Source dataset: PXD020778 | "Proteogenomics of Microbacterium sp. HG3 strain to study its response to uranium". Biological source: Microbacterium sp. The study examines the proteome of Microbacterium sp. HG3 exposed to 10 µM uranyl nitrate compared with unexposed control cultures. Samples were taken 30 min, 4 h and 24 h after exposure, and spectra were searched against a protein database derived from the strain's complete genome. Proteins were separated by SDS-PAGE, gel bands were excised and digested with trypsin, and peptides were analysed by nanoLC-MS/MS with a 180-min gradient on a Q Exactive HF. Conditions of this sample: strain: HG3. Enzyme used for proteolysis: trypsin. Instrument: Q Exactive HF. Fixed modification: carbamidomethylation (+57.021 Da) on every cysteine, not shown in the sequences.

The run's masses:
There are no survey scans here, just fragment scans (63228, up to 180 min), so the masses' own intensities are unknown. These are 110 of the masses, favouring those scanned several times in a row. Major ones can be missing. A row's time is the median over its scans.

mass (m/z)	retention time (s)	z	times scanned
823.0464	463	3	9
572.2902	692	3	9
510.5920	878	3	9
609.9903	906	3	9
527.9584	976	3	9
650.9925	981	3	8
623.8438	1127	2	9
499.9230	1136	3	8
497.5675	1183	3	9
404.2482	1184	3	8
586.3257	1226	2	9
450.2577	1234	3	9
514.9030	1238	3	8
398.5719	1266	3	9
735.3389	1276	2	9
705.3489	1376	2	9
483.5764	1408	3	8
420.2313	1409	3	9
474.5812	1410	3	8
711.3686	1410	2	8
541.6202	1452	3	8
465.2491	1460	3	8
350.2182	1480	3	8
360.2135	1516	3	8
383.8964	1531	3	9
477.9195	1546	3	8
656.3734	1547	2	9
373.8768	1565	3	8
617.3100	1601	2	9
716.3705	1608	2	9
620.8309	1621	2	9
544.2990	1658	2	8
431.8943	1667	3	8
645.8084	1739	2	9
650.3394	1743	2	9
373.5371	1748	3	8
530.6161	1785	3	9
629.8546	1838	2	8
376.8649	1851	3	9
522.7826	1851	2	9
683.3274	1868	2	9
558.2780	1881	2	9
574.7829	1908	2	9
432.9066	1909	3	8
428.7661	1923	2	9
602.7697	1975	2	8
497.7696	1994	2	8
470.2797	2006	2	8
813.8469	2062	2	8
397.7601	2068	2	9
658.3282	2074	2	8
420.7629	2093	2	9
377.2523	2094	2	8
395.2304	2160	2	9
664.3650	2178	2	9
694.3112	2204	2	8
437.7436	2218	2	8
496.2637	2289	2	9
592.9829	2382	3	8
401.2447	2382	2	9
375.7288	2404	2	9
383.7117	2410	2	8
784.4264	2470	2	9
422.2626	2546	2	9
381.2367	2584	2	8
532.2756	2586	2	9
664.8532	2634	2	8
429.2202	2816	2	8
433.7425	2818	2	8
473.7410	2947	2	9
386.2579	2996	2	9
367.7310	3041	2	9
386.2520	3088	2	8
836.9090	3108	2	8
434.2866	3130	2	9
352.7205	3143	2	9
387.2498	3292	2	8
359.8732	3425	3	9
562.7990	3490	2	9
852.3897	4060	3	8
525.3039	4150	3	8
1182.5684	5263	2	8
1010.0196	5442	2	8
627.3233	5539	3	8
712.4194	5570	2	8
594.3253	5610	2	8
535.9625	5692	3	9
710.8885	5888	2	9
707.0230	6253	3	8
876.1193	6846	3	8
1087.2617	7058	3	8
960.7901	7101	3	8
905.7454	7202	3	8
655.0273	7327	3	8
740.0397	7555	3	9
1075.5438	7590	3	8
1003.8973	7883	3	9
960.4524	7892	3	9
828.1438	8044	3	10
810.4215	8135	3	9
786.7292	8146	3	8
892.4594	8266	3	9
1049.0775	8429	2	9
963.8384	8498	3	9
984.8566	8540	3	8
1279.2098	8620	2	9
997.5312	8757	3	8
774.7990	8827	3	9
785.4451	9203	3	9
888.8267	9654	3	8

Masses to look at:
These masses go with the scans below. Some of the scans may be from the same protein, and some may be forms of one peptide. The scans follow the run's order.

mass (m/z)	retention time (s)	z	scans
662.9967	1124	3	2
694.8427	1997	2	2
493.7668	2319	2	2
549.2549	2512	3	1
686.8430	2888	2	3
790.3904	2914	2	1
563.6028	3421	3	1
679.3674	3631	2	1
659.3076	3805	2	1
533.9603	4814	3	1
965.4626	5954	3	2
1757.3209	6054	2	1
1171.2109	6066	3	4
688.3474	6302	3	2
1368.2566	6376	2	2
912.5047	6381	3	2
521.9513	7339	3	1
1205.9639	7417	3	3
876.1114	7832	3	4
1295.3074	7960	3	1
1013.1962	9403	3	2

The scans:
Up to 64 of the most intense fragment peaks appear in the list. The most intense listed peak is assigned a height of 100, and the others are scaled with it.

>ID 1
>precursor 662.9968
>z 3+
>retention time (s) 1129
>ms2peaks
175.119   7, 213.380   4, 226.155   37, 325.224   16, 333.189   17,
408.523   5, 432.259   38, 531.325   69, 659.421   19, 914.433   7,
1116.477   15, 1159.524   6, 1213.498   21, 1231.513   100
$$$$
Peptide matches:
  EGEIVRDDSDDPKVVGTR (confidence 90%)
Labelled peaks:
175.12: y1
333.19: y3
432.26: y4
531.33: y5
659.42: y6
914.43: b8
1116.48: b10
1231.51: b11
1213.50: b11-18
226.16: internal PK
325.22: internal PKV

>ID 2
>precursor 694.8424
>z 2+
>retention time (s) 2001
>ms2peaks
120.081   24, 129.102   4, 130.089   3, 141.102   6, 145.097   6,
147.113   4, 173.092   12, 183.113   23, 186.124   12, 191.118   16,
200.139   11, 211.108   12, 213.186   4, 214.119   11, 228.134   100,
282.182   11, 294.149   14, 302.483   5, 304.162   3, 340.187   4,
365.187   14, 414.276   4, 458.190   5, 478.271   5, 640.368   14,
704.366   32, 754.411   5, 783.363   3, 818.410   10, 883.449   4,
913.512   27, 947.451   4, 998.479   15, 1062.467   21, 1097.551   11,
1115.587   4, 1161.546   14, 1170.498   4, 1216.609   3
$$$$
Peptide matches:
  LNVDENPELAM[Oxidation]K (confidence 99%)
Labelled peaks:
147.11: y1
294.15: y2
365.19: y3
478.27: y4
704.37: y6
818.41: y7
947.45: y8
1161.55: y10
228.13: b2
129.10: y1-18
130.09: y1-17
640.37: y6-64
754.41: y7-64
883.45: y8-64
998.48: y9-64
1097.55: y10-64
211.11: b2-17
200.14: a2
186.12: internal NV-28
214.12: internal NV
340.19: internal PEL
458.19: internal NVDE

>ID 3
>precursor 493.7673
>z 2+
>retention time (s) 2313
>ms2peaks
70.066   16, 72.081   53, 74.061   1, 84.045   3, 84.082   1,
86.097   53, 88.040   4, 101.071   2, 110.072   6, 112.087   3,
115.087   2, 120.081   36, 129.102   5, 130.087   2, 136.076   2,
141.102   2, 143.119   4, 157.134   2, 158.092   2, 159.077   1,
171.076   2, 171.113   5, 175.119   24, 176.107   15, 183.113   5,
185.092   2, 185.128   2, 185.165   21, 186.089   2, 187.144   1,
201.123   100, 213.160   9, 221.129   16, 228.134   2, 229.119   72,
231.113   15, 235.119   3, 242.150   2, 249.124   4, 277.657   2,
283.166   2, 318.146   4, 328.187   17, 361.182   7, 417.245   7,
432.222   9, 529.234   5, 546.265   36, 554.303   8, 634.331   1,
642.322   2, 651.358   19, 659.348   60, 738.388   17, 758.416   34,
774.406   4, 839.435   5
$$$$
Peptide matches:
  DLVLNAGER (confidence 99%)
Labelled peaks:
175.12: y1
361.18: y3
432.22: y4
546.27: y5
659.35: y6
758.42: y7
229.12: b2
328.19: b3
158.09: y1-17
529.23: y5-17
642.32: y6-17
88.04: a1
201.12: a2
185.17: internal LV-28
186.09: internal NA
213.16: internal LV
228.13: internal LN
72.08: Imm-V
84.05: Imm-E-18
86.10: Imm-L/I
112.09: Imm-R-17

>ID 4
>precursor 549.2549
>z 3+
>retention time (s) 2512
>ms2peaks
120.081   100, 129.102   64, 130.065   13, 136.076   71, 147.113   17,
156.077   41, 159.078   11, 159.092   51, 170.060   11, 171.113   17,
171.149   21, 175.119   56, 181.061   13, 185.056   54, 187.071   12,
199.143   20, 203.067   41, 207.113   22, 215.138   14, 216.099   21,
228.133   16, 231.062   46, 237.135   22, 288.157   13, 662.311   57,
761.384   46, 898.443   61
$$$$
Peptide matches:
  DDMSVTVHVDSVGER (confidence 90%)
Labelled peaks:
175.12: y1
662.31: y6
761.38: y7
898.44: y8
231.06: b2
203.07: a2
288.16: internal SVT

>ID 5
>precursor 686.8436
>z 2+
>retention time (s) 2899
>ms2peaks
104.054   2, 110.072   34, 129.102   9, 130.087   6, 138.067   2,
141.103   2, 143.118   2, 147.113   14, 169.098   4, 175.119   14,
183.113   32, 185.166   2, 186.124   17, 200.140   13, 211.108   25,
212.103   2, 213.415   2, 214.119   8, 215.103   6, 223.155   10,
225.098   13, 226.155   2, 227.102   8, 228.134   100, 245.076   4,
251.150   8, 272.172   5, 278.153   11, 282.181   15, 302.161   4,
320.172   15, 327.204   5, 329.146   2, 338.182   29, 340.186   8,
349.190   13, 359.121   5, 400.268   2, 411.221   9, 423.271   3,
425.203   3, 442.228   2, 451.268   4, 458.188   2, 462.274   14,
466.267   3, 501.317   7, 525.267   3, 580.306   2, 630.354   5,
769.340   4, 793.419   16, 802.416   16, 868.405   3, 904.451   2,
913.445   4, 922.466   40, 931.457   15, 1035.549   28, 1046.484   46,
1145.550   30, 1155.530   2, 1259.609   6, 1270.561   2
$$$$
Compared with scan 2, the neutral mass is about 16.00 Da lighter. Recurring here: scan 2's b2 and y1. Moved by the same mass: scan 2's y2 to 278.15, y3 to 349.19, y4 to 462.27, y7 to 802.42, y8 to 931.46.
Peptide matches:
  LNVDENPELAMK (confidence 99%)
Labelled peaks:
147.11: y1
278.15: y2
349.19: y3
462.27: y4
802.42: y7
931.46: y8
1046.48: y9
1145.55: y10
228.13: b2
327.20: b3
442.23: b4
129.10: y1-18
130.09: y1-17
913.45: y8-18
211.11: b2-17
425.20: b4-17
200.14: a2
186.12: internal NV-28
212.10: internal NP
214.12: internal NV
215.10: internal VD
227.10: internal PE
245.08: internal DE
329.15: internal NVD
340.19: internal PEL
359.12: internal DEN
411.22: internal PELA
458.19: internal NVDE
104.05: Imm-M

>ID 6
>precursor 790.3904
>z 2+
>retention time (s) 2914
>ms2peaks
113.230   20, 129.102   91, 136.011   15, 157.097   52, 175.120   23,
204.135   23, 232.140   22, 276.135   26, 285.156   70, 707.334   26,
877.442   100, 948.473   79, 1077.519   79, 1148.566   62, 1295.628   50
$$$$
Peptide matches:
  GVQFAEAGLTSSAEGR (confidence 99%)
Labelled peaks:
175.12: y1
232.14: y2
707.33: y7
877.44: y9
948.47: y10
1077.52: y11
1295.63: y13
157.10: b2
285.16: b3
1148.57: b12
129.10: a2
276.14: internal QF

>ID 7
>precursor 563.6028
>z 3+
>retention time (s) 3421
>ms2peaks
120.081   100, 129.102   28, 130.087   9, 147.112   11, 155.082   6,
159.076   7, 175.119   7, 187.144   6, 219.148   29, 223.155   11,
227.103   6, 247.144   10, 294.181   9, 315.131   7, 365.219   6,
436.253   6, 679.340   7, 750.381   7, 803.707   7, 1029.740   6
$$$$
Peptide matches:
  VFFSNSGAEANEAAFK (confidence 90%)
Labelled peaks:
147.11: y1
294.18: y2
365.22: y3
436.25: y4
679.34: y6
750.38: y7
247.14: b2
129.10: y1-18
130.09: y1-17
219.15: a2
315.13: internal EAN
120.08: Imm-F

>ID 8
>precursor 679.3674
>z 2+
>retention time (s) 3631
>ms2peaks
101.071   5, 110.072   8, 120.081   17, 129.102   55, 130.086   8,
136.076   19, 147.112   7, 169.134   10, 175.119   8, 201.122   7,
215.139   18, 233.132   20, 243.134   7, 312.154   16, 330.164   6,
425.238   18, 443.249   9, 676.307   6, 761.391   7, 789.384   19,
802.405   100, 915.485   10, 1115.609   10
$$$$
Peptide matches:
  EISLLPTGAETAR (confidence 90%)
Labelled peaks:
175.12: y1
802.41: y8
915.49: y9
1115.61: y11
243.13: b2
330.16: b3
443.25: b4
312.15: b3-18
425.24: b4-18
215.14: a2
201.12: internal IS

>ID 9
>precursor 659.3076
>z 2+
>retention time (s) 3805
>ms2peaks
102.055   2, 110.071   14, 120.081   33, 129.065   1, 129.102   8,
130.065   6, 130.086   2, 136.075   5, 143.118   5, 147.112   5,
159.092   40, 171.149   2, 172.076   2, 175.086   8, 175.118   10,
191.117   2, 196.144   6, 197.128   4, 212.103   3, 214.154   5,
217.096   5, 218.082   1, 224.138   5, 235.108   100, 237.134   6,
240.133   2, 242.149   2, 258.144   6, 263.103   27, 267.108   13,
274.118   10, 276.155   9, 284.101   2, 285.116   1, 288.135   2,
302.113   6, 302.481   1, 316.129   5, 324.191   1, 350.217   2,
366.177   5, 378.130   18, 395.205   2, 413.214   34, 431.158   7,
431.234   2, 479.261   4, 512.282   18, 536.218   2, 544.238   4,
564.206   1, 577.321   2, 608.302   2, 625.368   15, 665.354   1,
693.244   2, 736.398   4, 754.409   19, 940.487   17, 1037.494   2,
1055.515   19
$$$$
Peptide matches:
  DFDWEIVHEK (confidence 99%)
Labelled peaks:
147.11: y1
276.16: y2
413.21: y3
512.28: y4
625.37: y5
754.41: y6
940.49: y7
1055.52: y8
263.10: b2
378.13: b3
564.21: b4
693.24: b5
129.10: y1-18
130.09: y1-17
258.14: y2-18
395.21: y3-18
736.40: y6-18
1037.49: y8-18
235.11: a2
237.13: internal VH
267.11: internal HE
274.12: internal DW-28
288.14: internal WE-28
302.11: internal DW
316.13: internal WE
350.22: internal IVH
366.18: internal VHE
431.16: internal DWE
479.26: internal EIVH
544.24: internal DWEI
102.06: Imm-E
110.07: Imm-H
120.08: Imm-F
159.09: Imm-W

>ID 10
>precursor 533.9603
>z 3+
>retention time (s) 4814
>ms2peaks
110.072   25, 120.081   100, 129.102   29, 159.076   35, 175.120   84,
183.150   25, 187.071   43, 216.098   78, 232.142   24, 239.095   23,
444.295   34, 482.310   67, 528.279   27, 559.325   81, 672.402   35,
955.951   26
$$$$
Peptide matches:
  REEILESALDVIGR (confidence 90%)
Labelled peaks:
175.12: y1
232.14: y2
444.30: y4
559.33: y5
672.40: y6
528.28: b4

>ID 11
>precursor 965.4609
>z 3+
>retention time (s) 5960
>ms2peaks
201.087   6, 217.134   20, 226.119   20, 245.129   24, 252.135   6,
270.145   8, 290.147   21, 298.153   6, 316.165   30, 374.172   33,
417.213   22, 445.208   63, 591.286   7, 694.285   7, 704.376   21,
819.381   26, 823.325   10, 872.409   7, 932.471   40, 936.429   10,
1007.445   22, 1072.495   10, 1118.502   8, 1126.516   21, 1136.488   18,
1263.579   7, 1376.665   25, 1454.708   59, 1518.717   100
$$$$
Peptide matches:
  APFEPMPAGVEHIPATIEALEAAM[Oxidation]DDR (confidence 90%)
Labelled peaks:
290.15: y2
694.29: y6
823.33: y7
1007.45: y9
1136.49: y10
1518.72: y14
316.17: b3
445.21: b4
1126.52: b11
1263.58: b12
1376.67: b13
872.41: y8-64
1072.50: y10-64
1454.71: y14-64
298.15: b3-18
417.21: a4
201.09: internal EA
217.13: internal PF-28
226.12: internal PAG
245.13: internal PF
252.14: internal PAT-18
270.15: internal PAT
374.17: internal PFE
591.29: internal PAGVEH

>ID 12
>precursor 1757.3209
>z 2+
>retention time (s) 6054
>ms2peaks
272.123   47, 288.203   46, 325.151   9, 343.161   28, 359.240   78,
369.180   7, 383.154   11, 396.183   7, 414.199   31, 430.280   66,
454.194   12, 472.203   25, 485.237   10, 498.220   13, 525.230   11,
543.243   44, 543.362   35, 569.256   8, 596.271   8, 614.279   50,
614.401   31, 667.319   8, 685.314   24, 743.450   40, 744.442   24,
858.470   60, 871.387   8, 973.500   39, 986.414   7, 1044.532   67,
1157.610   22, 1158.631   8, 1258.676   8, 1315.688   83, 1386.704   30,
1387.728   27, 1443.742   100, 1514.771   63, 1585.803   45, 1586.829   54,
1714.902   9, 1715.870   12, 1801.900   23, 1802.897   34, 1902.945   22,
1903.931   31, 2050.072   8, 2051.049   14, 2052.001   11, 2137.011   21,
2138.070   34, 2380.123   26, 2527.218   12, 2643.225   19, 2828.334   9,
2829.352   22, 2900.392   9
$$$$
Peptide matches:
  AAEAEAAAGEDFGGQSFTSEAAGAGTLADDEALAALR selected as M+2 (confidence 90%)
  AAEAEAAAGEDFGGQ[Deamidated]SFTSEAAGAGTLADDEALAALR selected as M+1 (confidence 10%)
Deamidation and a 13C precursor both add about 1 Da.
Labelled peaks, taking the likeliest candidate:
288.20: y2
359.24: y3
430.28: y4
543.36: y5
614.40: y6
743.45: y7
858.47: y8
973.50: y9
1044.53: y10
1157.61: y11
1258.68: y12
1315.69: y13
1386.70: y14
1443.74: y15
1514.77: y16
1585.80: y17
1801.90: y19
1902.95: y20
2137.01: y22
272.12: b3
343.16: b4
472.20: b5
543.24: b6
614.28: b7
685.31: b8
871.39: b10
986.41: b11
325.15: b4-18
454.19: b5-18
525.23: b6-18
596.27: b7-18
1802.90: y19 M+1

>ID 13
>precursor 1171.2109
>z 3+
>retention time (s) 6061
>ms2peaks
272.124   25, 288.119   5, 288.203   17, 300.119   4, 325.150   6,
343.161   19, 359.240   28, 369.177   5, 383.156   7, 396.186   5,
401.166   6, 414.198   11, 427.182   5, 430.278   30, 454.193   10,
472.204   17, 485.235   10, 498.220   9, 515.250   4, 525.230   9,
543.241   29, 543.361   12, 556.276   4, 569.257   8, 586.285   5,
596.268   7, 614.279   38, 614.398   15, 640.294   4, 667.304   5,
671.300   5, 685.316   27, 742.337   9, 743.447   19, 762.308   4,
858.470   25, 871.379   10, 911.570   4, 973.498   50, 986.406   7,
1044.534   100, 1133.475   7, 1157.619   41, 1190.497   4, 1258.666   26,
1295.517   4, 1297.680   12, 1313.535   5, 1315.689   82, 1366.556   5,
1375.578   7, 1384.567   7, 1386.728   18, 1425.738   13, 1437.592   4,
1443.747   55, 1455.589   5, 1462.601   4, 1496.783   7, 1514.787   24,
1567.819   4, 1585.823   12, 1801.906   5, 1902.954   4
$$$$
Peptide matches:
  AAEAEAAAGEDFGGQSFTSEAAGAGTLADDEALAALR (confidence 99%)
Labelled peaks:
288.20: y2
359.24: y3
430.28: y4
543.36: y5
614.40: y6
743.45: y7
858.47: y8
973.50: y9
1044.53: y10
1157.62: y11
1258.67: y12
1315.69: y13
1386.73: y14
1443.75: y15
1514.79: y16
1585.82: y17
1801.91: y19
1902.95: y20
272.12: b3
343.16: b4
472.20: b5
543.24: b6
614.28: b7
685.32: b8
742.34: b9
871.38: b10
986.41: b11
1133.48: b12
1190.50: b13
1375.58: b15
1462.60: b16
1297.68: y13-18
1425.74: y15-18
1496.78: y16-18
1567.82: y17-18
325.15: b4-18
454.19: b5-18
525.23: b6-18
596.27: b7-18
667.30: b8-18
515.25: a6
586.29: a7
288.12: internal SEA
401.17: internal AEAE

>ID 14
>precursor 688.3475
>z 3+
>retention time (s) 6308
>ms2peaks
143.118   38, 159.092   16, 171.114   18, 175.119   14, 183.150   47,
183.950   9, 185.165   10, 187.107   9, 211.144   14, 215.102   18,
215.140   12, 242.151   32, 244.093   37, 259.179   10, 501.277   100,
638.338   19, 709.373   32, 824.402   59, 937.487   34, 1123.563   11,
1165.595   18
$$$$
Peptide matches:
  AGLQDVIENWLDAHPASAR (confidence 90%)
Labelled peaks:
175.12: y1
501.28: y5
638.34: y6
709.37: y7
824.40: y8
937.49: y9
1123.56: y10
242.15: b3
143.12: internal GL-28
171.11: internal GL
187.11: internal DV-28
215.10: internal DV
244.09: internal QD
159.09: Imm-W

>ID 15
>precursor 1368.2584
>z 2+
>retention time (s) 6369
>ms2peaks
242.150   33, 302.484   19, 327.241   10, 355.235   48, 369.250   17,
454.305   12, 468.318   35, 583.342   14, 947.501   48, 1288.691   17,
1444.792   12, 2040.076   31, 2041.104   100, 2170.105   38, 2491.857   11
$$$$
Peptide matches:
  VAAIIVEPIQGEAGVVELPEGYLAAAR (confidence 65%)
  VAALIVEPIQGEAGVVELPEGYLAAAR (confidence 25%)
The sequence fits with Ile and with Leu.
Labelled peaks, taking the likeliest candidate:
947.50: y9
1288.69: y12
1444.79: y14
2040.08: y20
242.15: b3
355.24: b4
468.32: b5
327.24: a4
369.25: internal AAII

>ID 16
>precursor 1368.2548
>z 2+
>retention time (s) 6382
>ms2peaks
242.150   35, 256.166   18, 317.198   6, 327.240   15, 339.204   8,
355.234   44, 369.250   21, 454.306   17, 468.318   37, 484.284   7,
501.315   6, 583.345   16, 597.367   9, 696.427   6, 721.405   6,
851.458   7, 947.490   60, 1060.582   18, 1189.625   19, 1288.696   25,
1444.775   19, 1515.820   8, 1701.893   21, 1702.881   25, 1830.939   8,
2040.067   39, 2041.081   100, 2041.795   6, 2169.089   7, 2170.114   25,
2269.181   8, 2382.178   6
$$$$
Peptide matches:
  VAAIIVEPIQGEAGVVELPEGYLAAAR (confidence 75%)
  VAALIVEPIQGEAGVVELPEGYLAAAR (confidence 25%)
The sequence fits with Ile and with Leu.
Labelled peaks, taking the likeliest candidate:
317.20: y3
501.32: y5
721.41: y7
947.49: y9
1060.58: y10
1189.63: y11
1288.70: y12
1444.78: y14
1515.82: y15
1701.89: y17
851.46: y17^2
2040.07: y20
2169.09: y21
242.15: b3
355.23: b4
468.32: b5
696.43: b7
484.28: y5-17
327.24: a4
256.17: internal AAI
339.20: internal PIQ
369.25: internal AAII

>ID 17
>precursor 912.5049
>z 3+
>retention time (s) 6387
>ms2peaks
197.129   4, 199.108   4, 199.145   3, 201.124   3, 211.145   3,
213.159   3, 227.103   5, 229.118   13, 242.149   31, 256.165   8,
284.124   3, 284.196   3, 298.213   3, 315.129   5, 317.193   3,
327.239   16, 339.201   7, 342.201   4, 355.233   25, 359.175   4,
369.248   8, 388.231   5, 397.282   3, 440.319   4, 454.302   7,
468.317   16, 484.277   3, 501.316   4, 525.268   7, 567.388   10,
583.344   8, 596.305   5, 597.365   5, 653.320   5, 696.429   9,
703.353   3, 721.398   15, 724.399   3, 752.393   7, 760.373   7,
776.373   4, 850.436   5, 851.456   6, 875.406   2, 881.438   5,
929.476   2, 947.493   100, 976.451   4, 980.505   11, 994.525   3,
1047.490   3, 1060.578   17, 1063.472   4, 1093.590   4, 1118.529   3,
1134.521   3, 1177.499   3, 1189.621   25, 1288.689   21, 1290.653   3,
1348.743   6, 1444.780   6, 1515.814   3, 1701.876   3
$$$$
Peptide matches:
  VAAIIVEPIQGEAGVVELPEGYLAAAR (confidence 75%)
  VAALIVEPIQGEAGVVELPEGYLAAAR (confidence 25%)
The sequence fits with Ile and with Leu.
Labelled peaks, taking the likeliest candidate:
317.19: y3
388.23: y4
501.32: y5
721.40: y7
850.44: y8
947.49: y9
1060.58: y10
1189.62: y11
1288.69: y12
1444.78: y14
1515.81: y15
1701.88: y17
242.15: b3
355.23: b4
468.32: b5
567.39: b6
696.43: b7
1348.74: b14
929.48: y9-18
327.24: a4
199.11: internal EP-28
199.15: internal VV
201.12: internal VE-28
211.15: internal PI
213.16: internal IV
227.10: internal EP
229.12: internal VE
256.17: internal AAI
284.12: internal PEG
298.21: internal AII
315.13: internal QGE
339.20: internal PIQ
342.20: internal IVE
369.25: internal AAII
397.28: internal AIIV
525.27: internal PIQGE
596.31: internal PIQGEA

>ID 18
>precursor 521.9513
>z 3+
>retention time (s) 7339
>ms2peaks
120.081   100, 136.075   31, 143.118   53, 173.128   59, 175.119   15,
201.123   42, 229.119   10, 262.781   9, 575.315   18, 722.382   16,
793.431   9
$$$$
Peptide matches:
  SIVESIAAAFAETVR (confidence 90%)
Labelled peaks:
175.12: y1
575.32: y5
722.38: y6
201.12: b2
173.13: a2
229.12: internal VE
120.08: Imm-F

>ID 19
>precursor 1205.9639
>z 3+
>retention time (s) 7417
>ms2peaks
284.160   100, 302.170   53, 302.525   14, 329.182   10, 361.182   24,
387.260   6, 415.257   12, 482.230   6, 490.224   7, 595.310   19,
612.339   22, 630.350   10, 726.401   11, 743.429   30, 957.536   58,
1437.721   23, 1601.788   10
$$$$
Peptide matches:
  STLITNIAELTTNVATADDRTGTLADAAVLIEGER (confidence 60%)
  none of these (confidence 40%)
Labelled peaks:
361.18: y3
490.22: y4
957.54: y9
302.17: b3
415.26: b4
630.35: b6
743.43: b7
284.16: b3-18
612.34: b6-18
726.40: b7-17
387.26: a4
329.18: internal ITN

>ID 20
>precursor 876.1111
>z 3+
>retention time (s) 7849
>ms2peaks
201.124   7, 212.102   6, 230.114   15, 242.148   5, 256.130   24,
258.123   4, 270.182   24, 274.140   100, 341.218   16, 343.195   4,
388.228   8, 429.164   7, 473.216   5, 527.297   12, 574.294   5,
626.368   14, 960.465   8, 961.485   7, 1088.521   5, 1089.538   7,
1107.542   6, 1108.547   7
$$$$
Peptide matches:
  GIVAWVNGTPTDDVLTQIQTGWPAS (confidence 90%)
Labelled peaks:
274.14: y3
1088.52: y10
270.18: b3
341.22: b4
527.30: b5
626.37: b6
256.13: y3-18
212.10: internal TQ-18
230.11: internal TQ
242.15: internal QI
258.12: internal AW
343.20: internal LTQ
429.16: internal PTDD
473.22: internal QTGW

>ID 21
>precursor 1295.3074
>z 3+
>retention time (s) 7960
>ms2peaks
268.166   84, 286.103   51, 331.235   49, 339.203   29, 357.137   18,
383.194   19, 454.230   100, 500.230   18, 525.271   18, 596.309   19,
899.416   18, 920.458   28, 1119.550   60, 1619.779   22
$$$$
Peptide matches:
  DSTPVAADAAALEPLTEREVEVLNCLAQGMSNAEIAK (confidence 60%)
  none of these (confidence 40%)
Labelled peaks:
331.24: y3
920.46: y9
1119.55: y11
1619.78: y15
500.23: b5
899.42: b10
286.10: b3-18
268.17: internal PVA
339.20: internal PVAA
454.23: internal PVAAD
525.27: internal PVAADA

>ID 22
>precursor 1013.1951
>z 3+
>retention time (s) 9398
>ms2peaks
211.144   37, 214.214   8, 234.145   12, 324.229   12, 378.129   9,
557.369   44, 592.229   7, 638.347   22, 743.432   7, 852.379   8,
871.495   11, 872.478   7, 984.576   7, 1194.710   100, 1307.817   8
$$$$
Peptide matches:
  FDDVDLFITYGDESIIPLLQADPLLSK (confidence 90%)
Labelled peaks:
234.15: y2
557.37: y5
743.43: y7
871.50: y8
984.58: y9
1194.71: y11
1307.82: y12
378.13: b3
592.23: b5
852.38: b7
211.14: internal IP
324.23: internal IIP

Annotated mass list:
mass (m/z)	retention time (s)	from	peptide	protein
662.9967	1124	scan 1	EGEIVRDDSDDPKVVGTR	-
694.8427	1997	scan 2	LNVDENPELAM[Oxidation]K	trxA
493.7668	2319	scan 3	DLVLNAGER	argD
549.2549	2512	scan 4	DDMSVTVHVDSVGER	-
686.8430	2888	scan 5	LNVDENPELAMK	trxA
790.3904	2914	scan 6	GVQFAEAGLTSSAEGR	-
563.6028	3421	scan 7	VFFSNSGAEANEAAFK	argD
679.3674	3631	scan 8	EISLLPTGAETAR	DNA 3'-5' helicase (A0AAD3X425)
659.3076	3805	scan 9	DFDWEIVHEK	-
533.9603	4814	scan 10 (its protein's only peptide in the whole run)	REEILESALDVIGR	TetR/AcrR family transcriptional regulator (A0AAJ5VCG8) (rests on one peptide)
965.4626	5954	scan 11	APFEPMPAGVEHIPATIEALEAAM[Oxidation]DDR	argD
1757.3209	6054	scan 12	AAEAEAAAGEDFGGQSFTSEAAGAGTLADDEALAALR selected as M+2	-
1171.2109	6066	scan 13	AAEAEAAAGEDFGGQSFTSEAAGAGTLADDEALAALR	-
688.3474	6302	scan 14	AGLQDVIENWLDAHPASAR	-
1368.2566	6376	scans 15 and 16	VAAIIVEPIQGEAGVVELPEGYLAAAR (I or L uncertain)	argD
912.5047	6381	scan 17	VAAIIVEPIQGEAGVVELPEGYLAAAR (I or L uncertain)	argD
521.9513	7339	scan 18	SIVESIAAAFAETVR	-
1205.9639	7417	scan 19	STLITNIAELTTNVATADDRTGTLADAAVLIEGER (uncertain)	-
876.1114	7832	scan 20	GIVAWVNGTPTDDVLTQIQTGWPAS	-
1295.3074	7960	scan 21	DSTPVAADAAALEPLTEREVEVLNCLAQGMSNAEIAK (uncertain)	-
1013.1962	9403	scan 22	FDDVDLFITYGDESIIPLLQADPLLSK	-

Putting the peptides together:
- Scans 3, 7, 11, 15, 16 and 17: 4 peptides of Acetylornithine aminotransferase (argD, A0A4Y4B7L6, Microbacterium maritypicum). These scans cover residues 11-19, 100-115 and 153-206 of its 401 residues.